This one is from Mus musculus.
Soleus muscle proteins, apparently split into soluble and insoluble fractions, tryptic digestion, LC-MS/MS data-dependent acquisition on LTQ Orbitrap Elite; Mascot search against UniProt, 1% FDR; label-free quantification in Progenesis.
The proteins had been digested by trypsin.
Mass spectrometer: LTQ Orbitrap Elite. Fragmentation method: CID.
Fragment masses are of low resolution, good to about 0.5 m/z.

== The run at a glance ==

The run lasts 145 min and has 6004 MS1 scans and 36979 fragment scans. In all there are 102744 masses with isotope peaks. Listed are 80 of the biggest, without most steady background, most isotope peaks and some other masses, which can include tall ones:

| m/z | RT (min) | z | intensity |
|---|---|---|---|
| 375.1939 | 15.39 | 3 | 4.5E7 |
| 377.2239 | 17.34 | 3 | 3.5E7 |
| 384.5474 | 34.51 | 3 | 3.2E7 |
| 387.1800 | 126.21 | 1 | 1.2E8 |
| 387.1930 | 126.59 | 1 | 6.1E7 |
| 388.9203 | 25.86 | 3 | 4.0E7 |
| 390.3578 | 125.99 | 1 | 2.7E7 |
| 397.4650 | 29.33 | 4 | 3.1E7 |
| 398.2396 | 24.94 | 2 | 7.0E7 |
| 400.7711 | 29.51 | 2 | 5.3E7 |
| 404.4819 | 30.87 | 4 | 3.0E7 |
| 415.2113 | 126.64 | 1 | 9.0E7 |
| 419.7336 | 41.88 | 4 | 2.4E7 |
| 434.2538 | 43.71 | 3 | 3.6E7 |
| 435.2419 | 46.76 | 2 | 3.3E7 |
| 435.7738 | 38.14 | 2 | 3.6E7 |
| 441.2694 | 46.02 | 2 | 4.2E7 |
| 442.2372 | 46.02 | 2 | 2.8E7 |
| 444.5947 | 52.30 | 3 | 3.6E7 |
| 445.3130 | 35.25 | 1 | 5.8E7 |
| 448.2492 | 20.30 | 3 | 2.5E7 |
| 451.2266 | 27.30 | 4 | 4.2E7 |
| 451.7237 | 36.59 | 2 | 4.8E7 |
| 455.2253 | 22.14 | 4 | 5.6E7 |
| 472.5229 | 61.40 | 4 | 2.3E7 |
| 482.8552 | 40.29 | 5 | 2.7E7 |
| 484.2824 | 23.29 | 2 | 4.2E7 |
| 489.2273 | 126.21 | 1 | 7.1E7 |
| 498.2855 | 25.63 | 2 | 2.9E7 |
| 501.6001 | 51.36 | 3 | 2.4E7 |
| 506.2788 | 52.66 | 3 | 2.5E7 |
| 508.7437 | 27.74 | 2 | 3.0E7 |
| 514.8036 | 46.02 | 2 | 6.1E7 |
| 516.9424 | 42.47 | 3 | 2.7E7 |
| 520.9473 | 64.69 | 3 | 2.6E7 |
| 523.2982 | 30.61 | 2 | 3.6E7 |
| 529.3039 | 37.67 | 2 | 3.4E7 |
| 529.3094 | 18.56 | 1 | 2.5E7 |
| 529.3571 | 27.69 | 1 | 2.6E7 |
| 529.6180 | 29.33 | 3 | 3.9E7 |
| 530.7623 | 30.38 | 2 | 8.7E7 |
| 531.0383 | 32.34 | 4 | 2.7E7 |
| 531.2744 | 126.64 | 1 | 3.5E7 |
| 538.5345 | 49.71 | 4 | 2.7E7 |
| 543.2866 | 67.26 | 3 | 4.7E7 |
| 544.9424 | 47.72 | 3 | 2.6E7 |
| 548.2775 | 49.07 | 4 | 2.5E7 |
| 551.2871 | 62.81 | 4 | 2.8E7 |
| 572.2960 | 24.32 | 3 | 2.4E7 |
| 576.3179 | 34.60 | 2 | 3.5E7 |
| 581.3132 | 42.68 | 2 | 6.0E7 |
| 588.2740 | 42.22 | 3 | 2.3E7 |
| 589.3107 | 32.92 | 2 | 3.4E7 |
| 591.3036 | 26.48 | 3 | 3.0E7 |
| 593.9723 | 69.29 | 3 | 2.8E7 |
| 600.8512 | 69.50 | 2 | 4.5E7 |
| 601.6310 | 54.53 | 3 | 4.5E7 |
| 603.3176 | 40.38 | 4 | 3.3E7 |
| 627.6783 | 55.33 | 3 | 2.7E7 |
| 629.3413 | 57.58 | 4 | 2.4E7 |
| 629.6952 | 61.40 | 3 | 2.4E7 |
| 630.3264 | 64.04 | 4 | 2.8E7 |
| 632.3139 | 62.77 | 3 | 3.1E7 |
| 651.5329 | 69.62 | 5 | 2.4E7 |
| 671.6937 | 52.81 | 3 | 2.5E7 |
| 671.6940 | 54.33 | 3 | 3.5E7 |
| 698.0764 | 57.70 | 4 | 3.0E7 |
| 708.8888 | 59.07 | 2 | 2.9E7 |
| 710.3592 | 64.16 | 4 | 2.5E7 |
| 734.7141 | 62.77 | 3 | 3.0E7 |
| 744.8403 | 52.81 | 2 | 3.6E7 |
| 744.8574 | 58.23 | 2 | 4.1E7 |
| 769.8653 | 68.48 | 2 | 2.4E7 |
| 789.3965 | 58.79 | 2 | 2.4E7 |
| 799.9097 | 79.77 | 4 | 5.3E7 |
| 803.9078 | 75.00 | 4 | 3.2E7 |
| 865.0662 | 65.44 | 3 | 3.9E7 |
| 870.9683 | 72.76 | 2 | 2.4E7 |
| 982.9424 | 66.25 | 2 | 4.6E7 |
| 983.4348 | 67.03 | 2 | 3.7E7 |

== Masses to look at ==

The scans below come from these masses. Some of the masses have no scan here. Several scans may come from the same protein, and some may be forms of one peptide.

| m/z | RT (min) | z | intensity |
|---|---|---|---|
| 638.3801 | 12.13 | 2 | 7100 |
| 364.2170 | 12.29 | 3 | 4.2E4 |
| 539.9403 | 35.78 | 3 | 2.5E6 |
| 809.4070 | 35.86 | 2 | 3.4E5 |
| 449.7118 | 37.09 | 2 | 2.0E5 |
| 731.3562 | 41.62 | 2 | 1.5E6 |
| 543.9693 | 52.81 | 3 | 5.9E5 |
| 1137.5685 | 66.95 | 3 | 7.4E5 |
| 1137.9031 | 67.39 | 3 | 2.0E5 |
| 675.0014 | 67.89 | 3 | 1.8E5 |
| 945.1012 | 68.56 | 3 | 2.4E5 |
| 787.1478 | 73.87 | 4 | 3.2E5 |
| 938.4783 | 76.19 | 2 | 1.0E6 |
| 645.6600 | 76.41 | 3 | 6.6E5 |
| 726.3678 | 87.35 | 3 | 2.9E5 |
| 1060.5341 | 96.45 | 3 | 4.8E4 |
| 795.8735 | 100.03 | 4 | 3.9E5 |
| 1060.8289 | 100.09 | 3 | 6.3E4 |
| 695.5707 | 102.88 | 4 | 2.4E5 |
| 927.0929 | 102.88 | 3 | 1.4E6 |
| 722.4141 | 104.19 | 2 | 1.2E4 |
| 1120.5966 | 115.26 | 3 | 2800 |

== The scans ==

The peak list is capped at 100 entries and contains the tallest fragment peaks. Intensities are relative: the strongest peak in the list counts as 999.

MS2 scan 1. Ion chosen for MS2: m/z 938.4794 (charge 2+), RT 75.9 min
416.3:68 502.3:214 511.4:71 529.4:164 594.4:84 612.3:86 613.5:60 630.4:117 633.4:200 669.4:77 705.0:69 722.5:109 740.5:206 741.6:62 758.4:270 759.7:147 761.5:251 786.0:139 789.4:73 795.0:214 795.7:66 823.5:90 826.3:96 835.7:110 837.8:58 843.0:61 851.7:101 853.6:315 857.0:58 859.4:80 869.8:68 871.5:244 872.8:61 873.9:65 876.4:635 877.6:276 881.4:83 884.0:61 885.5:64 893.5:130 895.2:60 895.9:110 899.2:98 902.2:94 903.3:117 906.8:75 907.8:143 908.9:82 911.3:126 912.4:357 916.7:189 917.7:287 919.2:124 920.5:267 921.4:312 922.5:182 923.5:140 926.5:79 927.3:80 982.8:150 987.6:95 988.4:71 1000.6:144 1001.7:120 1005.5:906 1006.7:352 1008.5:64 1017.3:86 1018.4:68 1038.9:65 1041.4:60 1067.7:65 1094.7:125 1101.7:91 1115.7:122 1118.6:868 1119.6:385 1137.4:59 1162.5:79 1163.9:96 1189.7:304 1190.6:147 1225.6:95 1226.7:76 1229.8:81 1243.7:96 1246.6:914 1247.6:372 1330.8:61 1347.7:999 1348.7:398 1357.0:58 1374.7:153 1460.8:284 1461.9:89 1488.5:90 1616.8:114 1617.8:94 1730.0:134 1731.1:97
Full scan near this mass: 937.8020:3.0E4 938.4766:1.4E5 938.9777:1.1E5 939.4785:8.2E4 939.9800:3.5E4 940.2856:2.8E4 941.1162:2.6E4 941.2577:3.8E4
Labelled peaks:
502.3 y4+
633.4 y5+
761.5 y6+
876.4 y7+
1005.5 y8+
1118.6 y9+
1189.7 y10+
1246.6 y11+
1347.7 y12+
1460.8 y13+
795.0 y14++
851.7 y15++
895.2 y16++
416.3 b4+
529.4 b5+
630.4 b6+
758.4 b8+
871.5 b9+
1000.6 b10+
1243.7 b12+
1374.7 b13+
1616.8 b15+
1730.0 b16+
859.4 y7-NH3+
1330.8 y12-NH3+
511.4 b5-H2O+
612.3 b6-H2O+
669.4 b7-H2O+
740.5 b8-H2O+
853.6 b9-H2O+
1225.6 b12-H2O+
741.6 b8-H2O+ M+1
877.6 y7+ M+1
1006.7 y8+ M+1
1119.6 y9+ M+1
1190.6 y10+ M+1
1247.6 y11+ M+1
1348.7 y12+ M+1
1461.9 y13+ M+1
1617.8 b15+ M+1
1731.1 b16+ M+1
Putative peptide: SSIQITGALEDQMNQLK, 99%

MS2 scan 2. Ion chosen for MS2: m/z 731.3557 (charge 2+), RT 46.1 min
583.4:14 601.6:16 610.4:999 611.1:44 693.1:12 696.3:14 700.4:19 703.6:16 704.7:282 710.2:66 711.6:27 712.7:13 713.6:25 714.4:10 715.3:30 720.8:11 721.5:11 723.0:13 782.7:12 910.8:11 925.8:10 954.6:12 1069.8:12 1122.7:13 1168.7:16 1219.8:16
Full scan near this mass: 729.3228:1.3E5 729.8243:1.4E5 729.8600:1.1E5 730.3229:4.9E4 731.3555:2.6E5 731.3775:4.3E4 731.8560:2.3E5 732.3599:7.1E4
Labelled peaks:
711.6 y5+
610.4 y10++
712.7 y5+ M+1
Putative peptide: ELPPDQAQYC[Carbamidomethyl]IK, 99%

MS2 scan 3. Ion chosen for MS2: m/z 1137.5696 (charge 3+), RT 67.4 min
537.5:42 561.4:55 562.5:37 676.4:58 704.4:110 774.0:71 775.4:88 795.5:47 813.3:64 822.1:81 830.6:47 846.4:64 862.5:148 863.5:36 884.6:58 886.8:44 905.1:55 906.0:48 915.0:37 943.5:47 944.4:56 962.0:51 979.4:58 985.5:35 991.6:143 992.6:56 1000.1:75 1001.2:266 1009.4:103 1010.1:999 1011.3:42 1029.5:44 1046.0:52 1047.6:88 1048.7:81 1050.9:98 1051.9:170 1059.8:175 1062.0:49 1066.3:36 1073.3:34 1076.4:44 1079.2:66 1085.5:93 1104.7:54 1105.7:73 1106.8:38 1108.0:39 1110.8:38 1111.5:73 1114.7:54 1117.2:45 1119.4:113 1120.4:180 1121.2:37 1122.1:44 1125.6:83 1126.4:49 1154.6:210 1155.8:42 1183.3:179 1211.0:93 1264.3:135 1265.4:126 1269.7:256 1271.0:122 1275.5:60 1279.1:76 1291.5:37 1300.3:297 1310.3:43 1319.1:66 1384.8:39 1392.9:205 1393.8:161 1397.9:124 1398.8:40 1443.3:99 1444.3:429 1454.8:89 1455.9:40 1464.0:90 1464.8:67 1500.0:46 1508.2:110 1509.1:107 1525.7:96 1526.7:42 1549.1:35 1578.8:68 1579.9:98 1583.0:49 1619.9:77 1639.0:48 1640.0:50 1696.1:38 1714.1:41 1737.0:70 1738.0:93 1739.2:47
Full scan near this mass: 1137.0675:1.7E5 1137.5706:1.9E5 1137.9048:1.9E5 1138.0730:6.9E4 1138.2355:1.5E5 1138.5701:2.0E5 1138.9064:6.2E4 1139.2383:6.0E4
Labelled peaks:
704.4 y6+
775.4 y7+
862.5 y8+
991.6 y9+
1154.6 y10+
1269.7 y11+
1525.7 y13+
1639.0 y14+
1264.3 y21++
1392.9 y23++
1443.3 y24++
1508.2 y25++
813.3 b7+
1047.6 b9+
1104.7 b10+
830.6 b14++
943.5 b16++
1211.0 b20++
1397.9 b24++
1029.5 b9-H2O+
863.5 y8+ M+1
992.6 y9+ M+1
1526.7 y13+ M+1
1640.0 y14+ M+1
Putative peptide: ASTHETWAYGK[Carbamidomethyl]EQILLQKDYESASLTEVR, 55%; ASTHETWAYGKE[Carbamidomethyl]QILLQKDYESASLTEVR, 10%

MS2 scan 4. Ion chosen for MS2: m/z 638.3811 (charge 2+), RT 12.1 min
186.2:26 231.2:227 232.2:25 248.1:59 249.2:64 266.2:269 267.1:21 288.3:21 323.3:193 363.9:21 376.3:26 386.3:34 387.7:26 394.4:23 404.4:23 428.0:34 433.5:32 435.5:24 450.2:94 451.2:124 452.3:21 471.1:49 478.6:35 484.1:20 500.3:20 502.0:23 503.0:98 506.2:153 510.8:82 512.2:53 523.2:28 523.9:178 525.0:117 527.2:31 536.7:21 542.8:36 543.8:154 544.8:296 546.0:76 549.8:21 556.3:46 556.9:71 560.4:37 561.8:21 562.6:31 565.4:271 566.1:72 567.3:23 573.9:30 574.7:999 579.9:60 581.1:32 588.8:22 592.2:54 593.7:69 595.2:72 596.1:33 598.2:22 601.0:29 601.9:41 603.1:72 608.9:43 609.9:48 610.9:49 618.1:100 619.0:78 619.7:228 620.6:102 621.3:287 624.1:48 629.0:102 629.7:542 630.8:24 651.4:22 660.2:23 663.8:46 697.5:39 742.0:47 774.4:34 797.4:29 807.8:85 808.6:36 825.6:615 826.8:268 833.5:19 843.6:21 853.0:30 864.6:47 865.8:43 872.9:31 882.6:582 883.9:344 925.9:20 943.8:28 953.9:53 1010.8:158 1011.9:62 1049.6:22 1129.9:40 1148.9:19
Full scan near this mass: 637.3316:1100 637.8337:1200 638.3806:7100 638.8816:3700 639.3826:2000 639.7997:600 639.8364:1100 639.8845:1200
Labelled peaks:
825.6 y7+
1010.8 y8+
506.2 y8++
574.7 y9++
266.2 b2+
451.2 b3+
323.3 b5++
386.3 y3-H2O+
249.2 b2-NH3+
565.4 b9++ or y9-H2O++
629.7 precursor-H2O++
452.3 b3+ M+1
1011.9 y8+ M+1
Putative peptide: KHK[Carbamidomethyl]PPKVQEK, 50%; KHKPPK[Carbamidomethyl]VQEK, 20%

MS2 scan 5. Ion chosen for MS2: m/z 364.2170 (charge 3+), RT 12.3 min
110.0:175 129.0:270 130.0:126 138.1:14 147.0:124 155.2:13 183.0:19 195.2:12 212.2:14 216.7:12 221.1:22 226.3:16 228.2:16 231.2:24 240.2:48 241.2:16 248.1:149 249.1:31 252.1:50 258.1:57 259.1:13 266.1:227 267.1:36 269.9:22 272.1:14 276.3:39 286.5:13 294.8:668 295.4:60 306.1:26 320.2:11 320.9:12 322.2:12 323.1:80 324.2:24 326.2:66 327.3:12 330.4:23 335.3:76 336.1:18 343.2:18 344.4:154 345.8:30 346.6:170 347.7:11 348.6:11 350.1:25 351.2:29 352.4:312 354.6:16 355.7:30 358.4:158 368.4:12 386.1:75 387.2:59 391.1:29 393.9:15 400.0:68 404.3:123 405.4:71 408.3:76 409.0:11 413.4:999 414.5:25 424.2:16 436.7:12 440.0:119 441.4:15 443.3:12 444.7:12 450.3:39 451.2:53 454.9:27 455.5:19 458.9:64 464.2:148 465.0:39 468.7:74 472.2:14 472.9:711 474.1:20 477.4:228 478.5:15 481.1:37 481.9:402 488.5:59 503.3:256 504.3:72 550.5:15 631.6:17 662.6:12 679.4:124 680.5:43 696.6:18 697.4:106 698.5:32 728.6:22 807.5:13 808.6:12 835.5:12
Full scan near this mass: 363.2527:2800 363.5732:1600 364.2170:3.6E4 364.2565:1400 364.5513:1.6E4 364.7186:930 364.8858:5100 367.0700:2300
Labelled peaks:
147.0 y1+
404.3 y3+
503.3 y4+
252.1 y4++
728.6 y6+
413.4 y7++
477.4 y8++
266.1 b2+
294.8 b5++
344.4 b6++
408.3 b7++
472.9 b8++
129.0 y1-H2O+
258.1 y2-H2O+
248.1 b2-H2O+
464.2 b8-NH3++ or b8-H2O++
358.4 precursor-H2O+++
110.0 imm. H
504.3 y4+ M+1
Putative peptide: HKPPKVQEK, 99%

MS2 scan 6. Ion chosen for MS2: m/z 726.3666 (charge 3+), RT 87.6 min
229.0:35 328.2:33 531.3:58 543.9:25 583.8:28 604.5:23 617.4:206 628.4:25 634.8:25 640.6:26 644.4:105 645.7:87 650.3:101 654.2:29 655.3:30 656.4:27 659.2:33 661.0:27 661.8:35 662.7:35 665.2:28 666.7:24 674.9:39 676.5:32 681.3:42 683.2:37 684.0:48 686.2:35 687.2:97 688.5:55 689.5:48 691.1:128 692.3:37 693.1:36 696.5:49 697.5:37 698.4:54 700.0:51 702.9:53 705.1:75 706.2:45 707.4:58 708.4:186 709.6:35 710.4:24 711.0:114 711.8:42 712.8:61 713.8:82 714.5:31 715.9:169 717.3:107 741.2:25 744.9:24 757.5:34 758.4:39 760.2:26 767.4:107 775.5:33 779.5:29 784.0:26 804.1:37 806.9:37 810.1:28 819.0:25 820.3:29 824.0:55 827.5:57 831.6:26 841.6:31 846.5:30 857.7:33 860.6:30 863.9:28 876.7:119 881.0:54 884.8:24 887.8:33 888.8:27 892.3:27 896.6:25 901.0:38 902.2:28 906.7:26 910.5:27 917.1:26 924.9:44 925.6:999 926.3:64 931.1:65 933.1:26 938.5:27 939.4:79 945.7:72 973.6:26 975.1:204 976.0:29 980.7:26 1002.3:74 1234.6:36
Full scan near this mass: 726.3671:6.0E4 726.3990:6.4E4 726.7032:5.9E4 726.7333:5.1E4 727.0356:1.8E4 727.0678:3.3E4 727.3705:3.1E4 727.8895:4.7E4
Labelled peaks:
531.3 y4+
644.4 y5+
757.5 y6+
628.4 b5+
1234.6 b10+
711.0 b11++
767.4 b12++
925.6 y7-H2O+
Putative peptide: [Carbamidomethyl]-LEQAEKGYEEWLLNEIR, 65%; LE[Carbamidomethyl]QAEKGYEEWLLNEIR, 10%

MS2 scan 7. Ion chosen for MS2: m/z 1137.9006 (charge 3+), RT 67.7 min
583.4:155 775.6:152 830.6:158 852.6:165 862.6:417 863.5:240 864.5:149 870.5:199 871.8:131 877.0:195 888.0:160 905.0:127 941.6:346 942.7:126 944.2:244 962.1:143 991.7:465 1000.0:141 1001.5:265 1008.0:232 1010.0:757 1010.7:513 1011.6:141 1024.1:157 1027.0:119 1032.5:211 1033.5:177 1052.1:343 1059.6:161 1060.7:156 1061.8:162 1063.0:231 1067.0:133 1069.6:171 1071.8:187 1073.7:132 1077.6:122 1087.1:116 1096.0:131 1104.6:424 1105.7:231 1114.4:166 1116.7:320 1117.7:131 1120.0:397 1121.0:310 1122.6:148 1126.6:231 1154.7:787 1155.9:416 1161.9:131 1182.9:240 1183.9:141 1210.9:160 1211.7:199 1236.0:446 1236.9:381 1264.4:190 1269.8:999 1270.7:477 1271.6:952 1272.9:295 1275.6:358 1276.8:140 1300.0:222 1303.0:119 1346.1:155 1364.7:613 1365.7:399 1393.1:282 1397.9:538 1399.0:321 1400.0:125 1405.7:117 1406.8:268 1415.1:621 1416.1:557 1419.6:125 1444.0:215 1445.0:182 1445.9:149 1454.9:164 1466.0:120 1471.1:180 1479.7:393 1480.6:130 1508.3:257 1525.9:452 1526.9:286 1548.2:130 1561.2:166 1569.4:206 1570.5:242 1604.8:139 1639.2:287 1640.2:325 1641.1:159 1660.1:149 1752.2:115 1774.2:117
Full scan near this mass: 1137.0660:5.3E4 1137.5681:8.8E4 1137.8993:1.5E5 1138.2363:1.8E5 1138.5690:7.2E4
Labelled peaks: none
Putative peptide: no peptide assigned

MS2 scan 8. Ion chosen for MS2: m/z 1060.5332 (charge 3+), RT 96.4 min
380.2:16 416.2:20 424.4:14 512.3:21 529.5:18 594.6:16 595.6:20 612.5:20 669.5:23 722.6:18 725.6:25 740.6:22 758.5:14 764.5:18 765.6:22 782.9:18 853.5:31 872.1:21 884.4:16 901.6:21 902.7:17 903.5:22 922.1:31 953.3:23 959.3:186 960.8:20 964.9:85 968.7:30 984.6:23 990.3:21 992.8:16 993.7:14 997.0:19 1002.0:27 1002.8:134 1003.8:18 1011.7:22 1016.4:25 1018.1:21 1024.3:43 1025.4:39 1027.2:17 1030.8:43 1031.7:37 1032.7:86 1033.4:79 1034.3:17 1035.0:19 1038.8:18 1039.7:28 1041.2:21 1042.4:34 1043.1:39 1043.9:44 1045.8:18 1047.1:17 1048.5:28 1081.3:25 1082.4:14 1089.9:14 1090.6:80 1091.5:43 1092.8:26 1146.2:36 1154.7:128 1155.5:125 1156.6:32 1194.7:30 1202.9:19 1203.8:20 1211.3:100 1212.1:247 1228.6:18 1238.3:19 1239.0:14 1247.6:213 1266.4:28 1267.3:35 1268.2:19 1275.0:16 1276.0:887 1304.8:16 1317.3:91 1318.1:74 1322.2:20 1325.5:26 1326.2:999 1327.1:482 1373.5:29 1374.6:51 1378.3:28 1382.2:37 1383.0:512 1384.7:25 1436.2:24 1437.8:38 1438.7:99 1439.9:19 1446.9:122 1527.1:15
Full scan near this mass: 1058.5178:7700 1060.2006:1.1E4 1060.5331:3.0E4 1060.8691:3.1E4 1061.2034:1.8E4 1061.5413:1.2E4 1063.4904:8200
Labelled peaks:
765.6 y6+
1194.7 y9+
903.5 y14++
1090.6 y17++
1212.1 y19++
1247.6 y20++
1276.0 y21++
1326.2 y22++
1383.0 y23++
1446.9 y24++
964.9 y24+++
1002.8 y25+++
1374.6 b13+
1322.2 b23++
1317.3 y22-H2O++
512.3 b5-NH3+
853.5 b9-H2O+
Putative peptide: SSIQITGALEDQMNQLKQYEHN[Deamidated]IINYK, 30%; SSIQITGALEDQMNQLKQYEHNIIN[Deamidated]YK, 30%; SSIQITGALEDQMN[Deamidated]QLKQYEHNIINYK, 15%; SSIQITGALEDQMNQ[Deamidated]LKQYEHNIINYK, 10%

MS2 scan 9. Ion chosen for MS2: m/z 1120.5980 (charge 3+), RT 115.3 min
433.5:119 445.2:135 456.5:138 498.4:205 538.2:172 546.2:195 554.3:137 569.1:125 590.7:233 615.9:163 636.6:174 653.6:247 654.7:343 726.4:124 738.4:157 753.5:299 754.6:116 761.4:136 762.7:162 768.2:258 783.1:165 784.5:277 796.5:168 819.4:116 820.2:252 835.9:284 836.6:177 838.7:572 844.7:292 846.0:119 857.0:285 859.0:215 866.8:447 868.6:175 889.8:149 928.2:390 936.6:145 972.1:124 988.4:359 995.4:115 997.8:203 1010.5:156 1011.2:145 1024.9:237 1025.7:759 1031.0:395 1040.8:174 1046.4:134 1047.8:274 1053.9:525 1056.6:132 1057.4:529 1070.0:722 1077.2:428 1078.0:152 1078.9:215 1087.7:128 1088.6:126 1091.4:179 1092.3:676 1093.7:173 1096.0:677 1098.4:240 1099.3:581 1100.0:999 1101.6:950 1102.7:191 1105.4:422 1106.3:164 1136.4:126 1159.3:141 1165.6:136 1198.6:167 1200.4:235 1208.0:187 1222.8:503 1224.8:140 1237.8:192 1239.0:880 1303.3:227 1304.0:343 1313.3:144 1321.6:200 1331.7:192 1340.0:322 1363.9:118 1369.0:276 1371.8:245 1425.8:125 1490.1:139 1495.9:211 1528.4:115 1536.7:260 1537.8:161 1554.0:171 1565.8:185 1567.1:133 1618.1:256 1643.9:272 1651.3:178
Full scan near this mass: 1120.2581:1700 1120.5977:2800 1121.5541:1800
Labelled peaks:
538.2 y4+
753.5 y6+
866.8 y7+
1093.7 y9+
1222.8 y10+
1096.0 y19++
1643.9 y29++
1303.3 b24++
754.6 y6+ M+1
Putative peptide: ATLPEADGERQSILAIQNEVEKVIQSYSIR at M+2, 85%

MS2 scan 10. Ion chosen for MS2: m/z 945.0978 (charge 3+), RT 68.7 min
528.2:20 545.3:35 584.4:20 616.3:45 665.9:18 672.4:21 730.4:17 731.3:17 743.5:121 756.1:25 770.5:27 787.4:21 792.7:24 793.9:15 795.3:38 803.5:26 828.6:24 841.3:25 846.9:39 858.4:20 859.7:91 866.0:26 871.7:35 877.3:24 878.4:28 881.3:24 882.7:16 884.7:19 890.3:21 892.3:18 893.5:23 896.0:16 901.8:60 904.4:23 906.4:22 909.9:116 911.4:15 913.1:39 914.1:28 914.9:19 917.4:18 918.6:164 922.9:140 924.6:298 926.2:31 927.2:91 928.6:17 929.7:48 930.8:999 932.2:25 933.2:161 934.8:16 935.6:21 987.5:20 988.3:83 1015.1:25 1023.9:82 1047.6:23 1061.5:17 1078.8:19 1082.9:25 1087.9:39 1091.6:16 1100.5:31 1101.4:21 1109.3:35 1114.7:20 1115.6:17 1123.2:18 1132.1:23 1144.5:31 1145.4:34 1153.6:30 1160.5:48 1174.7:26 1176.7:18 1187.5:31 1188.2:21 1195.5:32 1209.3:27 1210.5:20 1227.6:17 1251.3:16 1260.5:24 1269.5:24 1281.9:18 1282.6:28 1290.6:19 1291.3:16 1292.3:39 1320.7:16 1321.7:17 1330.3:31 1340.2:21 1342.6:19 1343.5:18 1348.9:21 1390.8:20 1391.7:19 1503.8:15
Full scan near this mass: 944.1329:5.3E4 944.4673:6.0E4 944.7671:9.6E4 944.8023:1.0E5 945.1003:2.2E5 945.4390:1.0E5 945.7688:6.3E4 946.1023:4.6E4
Labelled peaks:
545.3 y4+
616.3 y5+
1153.6 y18++
528.2 b4+
743.5 y12-H2O++
859.7 b13++ or y7+
988.3 y8+ or b15++
Putative peptide: HDC[Carbamidomethyl]DLLREQYEEEQEGK[Carboxymethyl]AELQR, 70%

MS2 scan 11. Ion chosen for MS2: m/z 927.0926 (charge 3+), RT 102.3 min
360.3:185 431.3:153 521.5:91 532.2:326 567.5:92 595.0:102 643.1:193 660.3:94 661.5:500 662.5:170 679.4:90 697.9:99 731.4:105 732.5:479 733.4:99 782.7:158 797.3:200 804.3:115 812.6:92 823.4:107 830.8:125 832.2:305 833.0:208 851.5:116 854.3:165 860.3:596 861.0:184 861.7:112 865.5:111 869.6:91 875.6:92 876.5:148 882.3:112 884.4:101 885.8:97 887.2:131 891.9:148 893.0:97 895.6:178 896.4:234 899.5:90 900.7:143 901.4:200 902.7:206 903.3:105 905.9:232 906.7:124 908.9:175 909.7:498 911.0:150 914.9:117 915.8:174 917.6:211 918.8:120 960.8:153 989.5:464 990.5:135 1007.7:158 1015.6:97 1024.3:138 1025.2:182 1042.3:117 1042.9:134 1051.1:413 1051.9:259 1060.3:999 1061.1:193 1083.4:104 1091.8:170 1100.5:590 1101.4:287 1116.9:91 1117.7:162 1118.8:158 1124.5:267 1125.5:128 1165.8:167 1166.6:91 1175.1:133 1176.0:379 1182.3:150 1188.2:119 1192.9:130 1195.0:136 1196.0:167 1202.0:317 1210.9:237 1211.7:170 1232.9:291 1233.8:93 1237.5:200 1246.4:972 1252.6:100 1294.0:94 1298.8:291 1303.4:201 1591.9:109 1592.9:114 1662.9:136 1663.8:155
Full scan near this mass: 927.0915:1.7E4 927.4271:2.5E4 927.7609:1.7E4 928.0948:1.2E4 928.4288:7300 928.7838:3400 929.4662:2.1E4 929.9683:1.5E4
Labelled peaks:
360.3 y3+
431.3 y4+
532.2 y5+
661.5 y6+
732.5 y7+
989.5 y9+
595.0 y12++
1007.7 y18++
1051.1 y19++
1100.5 y20++
1182.3 y21++
1232.9 y22++
679.4 b6+
832.2 b14++
960.8 b17++
1124.5 b20++
1175.1 b21++
1246.4 b23++
1303.4 b24++
860.3 y8+ or b15++
1060.3 y10+ or b19++
1202.0 b22-H2O++ or b22-NH3++
662.5 y6+ M+1
733.4 y7+ M+1
990.5 y9+ M+1
Putative peptide: AIMTYVSC[Carbamidomethyl]FYHAFAGAEQAETAANR, 99%

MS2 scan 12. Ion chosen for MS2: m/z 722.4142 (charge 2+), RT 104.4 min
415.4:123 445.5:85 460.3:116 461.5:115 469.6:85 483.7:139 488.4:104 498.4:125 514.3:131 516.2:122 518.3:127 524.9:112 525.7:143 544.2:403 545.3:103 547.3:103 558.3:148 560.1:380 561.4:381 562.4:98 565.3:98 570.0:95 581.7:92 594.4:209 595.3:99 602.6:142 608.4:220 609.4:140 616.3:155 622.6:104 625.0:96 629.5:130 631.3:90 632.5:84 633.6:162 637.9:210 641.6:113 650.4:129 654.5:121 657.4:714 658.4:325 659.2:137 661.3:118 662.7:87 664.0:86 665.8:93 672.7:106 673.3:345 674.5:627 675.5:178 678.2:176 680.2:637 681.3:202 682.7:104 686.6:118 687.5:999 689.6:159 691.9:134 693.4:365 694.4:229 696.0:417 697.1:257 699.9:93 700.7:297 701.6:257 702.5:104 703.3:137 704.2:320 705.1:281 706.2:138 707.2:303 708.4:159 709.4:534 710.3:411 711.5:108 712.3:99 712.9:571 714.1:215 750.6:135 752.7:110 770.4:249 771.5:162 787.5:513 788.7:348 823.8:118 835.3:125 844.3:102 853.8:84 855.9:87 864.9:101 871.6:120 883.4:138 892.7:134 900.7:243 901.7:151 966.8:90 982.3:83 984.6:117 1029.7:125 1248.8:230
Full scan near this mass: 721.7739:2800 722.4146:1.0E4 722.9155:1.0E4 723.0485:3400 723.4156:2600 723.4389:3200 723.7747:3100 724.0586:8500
Labelled peaks:
460.3 y4+
561.4 y5+
674.5 y6+
787.5 y7+
900.7 y8+
1029.7 y9+
415.4 b3+
544.2 b4+
657.4 b5+
770.4 b6+
883.4 b7+
984.6 b8+
545.3 b4+ M+1
562.4 y5+ M+1
658.4 b5+ M+1
675.5 y6+ M+1
771.5 b6+ M+1
901.7 y8+ M+1
Putative peptide: VEWELLLTTIAR, 99%

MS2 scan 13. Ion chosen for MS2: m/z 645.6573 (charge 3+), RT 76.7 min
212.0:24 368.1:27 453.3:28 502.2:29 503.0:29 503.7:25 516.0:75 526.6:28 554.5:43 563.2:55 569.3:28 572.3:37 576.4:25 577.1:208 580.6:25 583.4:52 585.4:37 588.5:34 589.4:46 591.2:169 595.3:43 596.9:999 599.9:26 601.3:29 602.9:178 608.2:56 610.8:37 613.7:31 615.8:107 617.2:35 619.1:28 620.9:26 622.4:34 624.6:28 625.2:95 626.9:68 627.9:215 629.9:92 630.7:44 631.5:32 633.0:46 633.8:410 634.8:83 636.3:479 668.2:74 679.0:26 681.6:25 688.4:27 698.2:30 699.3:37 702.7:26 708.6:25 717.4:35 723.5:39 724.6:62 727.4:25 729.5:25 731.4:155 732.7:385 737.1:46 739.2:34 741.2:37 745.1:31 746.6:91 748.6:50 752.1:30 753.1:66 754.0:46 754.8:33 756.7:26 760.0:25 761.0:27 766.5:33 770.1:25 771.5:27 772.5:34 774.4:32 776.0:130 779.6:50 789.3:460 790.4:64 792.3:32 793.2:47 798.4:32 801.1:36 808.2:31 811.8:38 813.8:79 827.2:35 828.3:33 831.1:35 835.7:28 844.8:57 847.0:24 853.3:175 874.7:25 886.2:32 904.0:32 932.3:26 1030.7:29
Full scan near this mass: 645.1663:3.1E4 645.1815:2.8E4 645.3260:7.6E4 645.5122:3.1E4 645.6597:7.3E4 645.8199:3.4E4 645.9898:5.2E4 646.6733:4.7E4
Labelled peaks:
732.7 y12++
789.3 y13++
853.3 y14++
Putative peptide: AGTQIEN[Deamidated]IEEDFRNGLK, 65%; AGTQIENIEEDFRN[Deamidated]GLK, 15%; AGTQ[Deamidated]IENIEEDFRNGLK, 5%

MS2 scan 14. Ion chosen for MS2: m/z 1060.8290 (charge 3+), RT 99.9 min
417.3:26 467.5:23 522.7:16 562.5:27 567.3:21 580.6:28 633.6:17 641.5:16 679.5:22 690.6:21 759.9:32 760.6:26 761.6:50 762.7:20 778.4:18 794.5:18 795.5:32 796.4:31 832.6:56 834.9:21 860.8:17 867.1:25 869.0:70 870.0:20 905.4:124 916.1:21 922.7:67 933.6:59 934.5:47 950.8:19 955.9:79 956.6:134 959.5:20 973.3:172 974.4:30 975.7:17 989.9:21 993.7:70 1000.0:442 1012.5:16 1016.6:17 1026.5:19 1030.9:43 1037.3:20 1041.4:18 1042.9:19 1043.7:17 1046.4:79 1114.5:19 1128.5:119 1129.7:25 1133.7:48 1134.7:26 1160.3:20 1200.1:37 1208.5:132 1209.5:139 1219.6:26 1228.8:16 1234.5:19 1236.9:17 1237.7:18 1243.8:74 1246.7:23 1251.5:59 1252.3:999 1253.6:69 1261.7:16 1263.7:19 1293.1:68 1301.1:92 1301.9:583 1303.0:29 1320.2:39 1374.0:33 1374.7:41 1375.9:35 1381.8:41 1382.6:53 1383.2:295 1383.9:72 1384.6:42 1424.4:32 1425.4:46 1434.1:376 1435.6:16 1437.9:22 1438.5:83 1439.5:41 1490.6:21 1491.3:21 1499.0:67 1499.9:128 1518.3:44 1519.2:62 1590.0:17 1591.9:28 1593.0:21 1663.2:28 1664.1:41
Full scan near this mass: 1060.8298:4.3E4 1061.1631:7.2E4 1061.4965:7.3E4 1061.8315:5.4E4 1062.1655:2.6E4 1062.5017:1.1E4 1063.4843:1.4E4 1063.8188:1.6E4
Against scan 11, this peptide measures about 401.21 Da heavier. Shared peaks include scan 11's b6+. Moved by the same mass, divided by the ion's charge: that scan's y5+ to 933.6 (y8+ here), y7+ to 1133.7 (y10+ here), y12++ to 795.5 (y15++ here), y19++ to 1251.5 (y22++ here), y20++ to 1301.1 (y23++ here).
Labelled peaks:
933.6 y8+
1133.7 y10+
759.9 y14++
795.5 y15++
869.0 y16++
973.3 y18++
1251.5 y22++
1301.1 y23++
1382.6 y24++
417.3 b4+
679.5 b6+
1437.9 b26++
1208.5 y21++ or a10+
1134.7 y10+ M+1
Putative peptide: AIMTYVSC[Carbamidomethyl]FYHAFAGAEQAETAANRIC[Carbamidomethyl]K, 99%

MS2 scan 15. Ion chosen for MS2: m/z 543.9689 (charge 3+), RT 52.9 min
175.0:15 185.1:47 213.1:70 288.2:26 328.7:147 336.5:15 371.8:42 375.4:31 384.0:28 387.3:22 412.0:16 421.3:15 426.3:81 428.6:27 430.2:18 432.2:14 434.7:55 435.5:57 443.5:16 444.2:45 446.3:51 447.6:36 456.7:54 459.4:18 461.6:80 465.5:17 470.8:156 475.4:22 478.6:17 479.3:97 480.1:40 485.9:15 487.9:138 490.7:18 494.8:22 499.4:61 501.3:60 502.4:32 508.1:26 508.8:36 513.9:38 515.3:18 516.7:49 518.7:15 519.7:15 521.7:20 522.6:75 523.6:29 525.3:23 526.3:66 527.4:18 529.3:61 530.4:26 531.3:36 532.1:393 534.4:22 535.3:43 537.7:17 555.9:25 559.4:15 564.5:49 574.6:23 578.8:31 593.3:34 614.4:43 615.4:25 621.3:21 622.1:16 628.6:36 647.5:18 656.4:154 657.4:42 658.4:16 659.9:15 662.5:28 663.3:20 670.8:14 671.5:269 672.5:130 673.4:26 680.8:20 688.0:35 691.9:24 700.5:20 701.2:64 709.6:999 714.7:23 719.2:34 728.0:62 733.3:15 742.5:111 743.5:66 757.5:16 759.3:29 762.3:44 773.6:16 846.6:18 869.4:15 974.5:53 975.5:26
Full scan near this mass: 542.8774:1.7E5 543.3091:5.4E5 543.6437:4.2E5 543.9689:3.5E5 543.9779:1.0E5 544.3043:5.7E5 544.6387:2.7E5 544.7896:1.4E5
Labelled peaks: none
Putative peptide: not identified

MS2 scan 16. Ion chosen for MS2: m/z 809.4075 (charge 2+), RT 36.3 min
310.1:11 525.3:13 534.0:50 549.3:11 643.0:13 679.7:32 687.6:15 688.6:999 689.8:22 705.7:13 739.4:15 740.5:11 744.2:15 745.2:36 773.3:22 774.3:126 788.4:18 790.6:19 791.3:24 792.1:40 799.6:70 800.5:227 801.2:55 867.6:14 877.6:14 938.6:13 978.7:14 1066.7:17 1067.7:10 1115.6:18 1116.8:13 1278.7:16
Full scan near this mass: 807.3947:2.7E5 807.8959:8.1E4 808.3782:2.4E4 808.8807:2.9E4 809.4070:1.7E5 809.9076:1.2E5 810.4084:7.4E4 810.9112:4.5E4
Labelled peaks:
534.0 y8++
688.6 y11++
745.2 y12++
800.5 precursor-H2O++
Putative peptide: ELPPDQAQYC[Carbamidomethyl]IKR, 99%

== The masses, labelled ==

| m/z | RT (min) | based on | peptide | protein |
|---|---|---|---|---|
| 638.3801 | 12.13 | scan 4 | KHK[Carbamidomethyl]PPKVQEK (uncertain) | Actn2, if the peptide is right |
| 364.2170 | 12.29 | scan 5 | HKPPKVQEK | Actn2 (or a close relative) |
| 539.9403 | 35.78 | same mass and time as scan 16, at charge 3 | ELPPDQAQYC[Carbamidomethyl]IKR | Actn2 |
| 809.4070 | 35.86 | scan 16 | ELPPDQAQYC[Carbamidomethyl]IKR | Actn2 |
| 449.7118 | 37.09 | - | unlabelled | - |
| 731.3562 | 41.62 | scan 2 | ELPPDQAQYC[Carbamidomethyl]IK | Actn2 |
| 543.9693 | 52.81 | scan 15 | unlabelled | - |
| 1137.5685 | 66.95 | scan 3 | ASTHETWAYGK[Carbamidomethyl]EQILLQKDYESASLTEVR (uncertain) | Actn2, if the peptide is right |
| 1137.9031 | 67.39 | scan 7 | unlabelled | - |
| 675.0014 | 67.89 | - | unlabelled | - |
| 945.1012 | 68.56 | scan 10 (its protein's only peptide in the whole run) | HDC[Carbamidomethyl]DLLREQYEEEQEGK[Carboxymethyl]AELQR (uncertain) | Myh8 (or a close relative), if the peptide is right (rests on one peptide) |
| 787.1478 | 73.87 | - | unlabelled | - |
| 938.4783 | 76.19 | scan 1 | SSIQITGALEDQMNQLK | Actn2 |
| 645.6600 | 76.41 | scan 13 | AGTQIEN[Deamidated]IEEDFRNGLK (site uncertain) | Actn2 (or a close relative) |
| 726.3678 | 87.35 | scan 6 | [Carbamidomethyl]-LEQAEKGYEEWLLNEIR (uncertain) | Actn2 (or a close relative), if the peptide is right |
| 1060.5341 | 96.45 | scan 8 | SSIQITGALEDQMNQLKQYEHN[Deamidated]IINYK (site uncertain) | Actn2 |
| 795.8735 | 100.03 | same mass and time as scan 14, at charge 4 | AIMTYVSC[Carbamidomethyl]FYHAFAGAEQAETAANRIC[Carbamidomethyl]K | Actn2 (or a close relative) |
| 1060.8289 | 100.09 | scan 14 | AIMTYVSC[Carbamidomethyl]FYHAFAGAEQAETAANRIC[Carbamidomethyl]K | Actn2 (or a close relative) |
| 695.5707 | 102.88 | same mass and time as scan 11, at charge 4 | AIMTYVSC[Carbamidomethyl]FYHAFAGAEQAETAANR | Actn2 (or a close relative) |
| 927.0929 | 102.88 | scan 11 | AIMTYVSC[Carbamidomethyl]FYHAFAGAEQAETAANR | Actn2 (or a close relative) |
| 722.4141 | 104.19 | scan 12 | VEWELLLTTIAR | a variant or close relative of Actn2 |
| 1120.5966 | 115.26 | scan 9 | ATLPEADGERQSILAIQNEVEKVIQSYSIR at M+2 | Actn2 |

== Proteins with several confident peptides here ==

- Scans 1, 2, 5, 8, 9, 11, 12, 13, 14 and 16: 10 peptides of Alpha-actinin-2 (Actn2, Q9JI91) or of its close relatives. Scans 3, 4 and 6 may belong here too.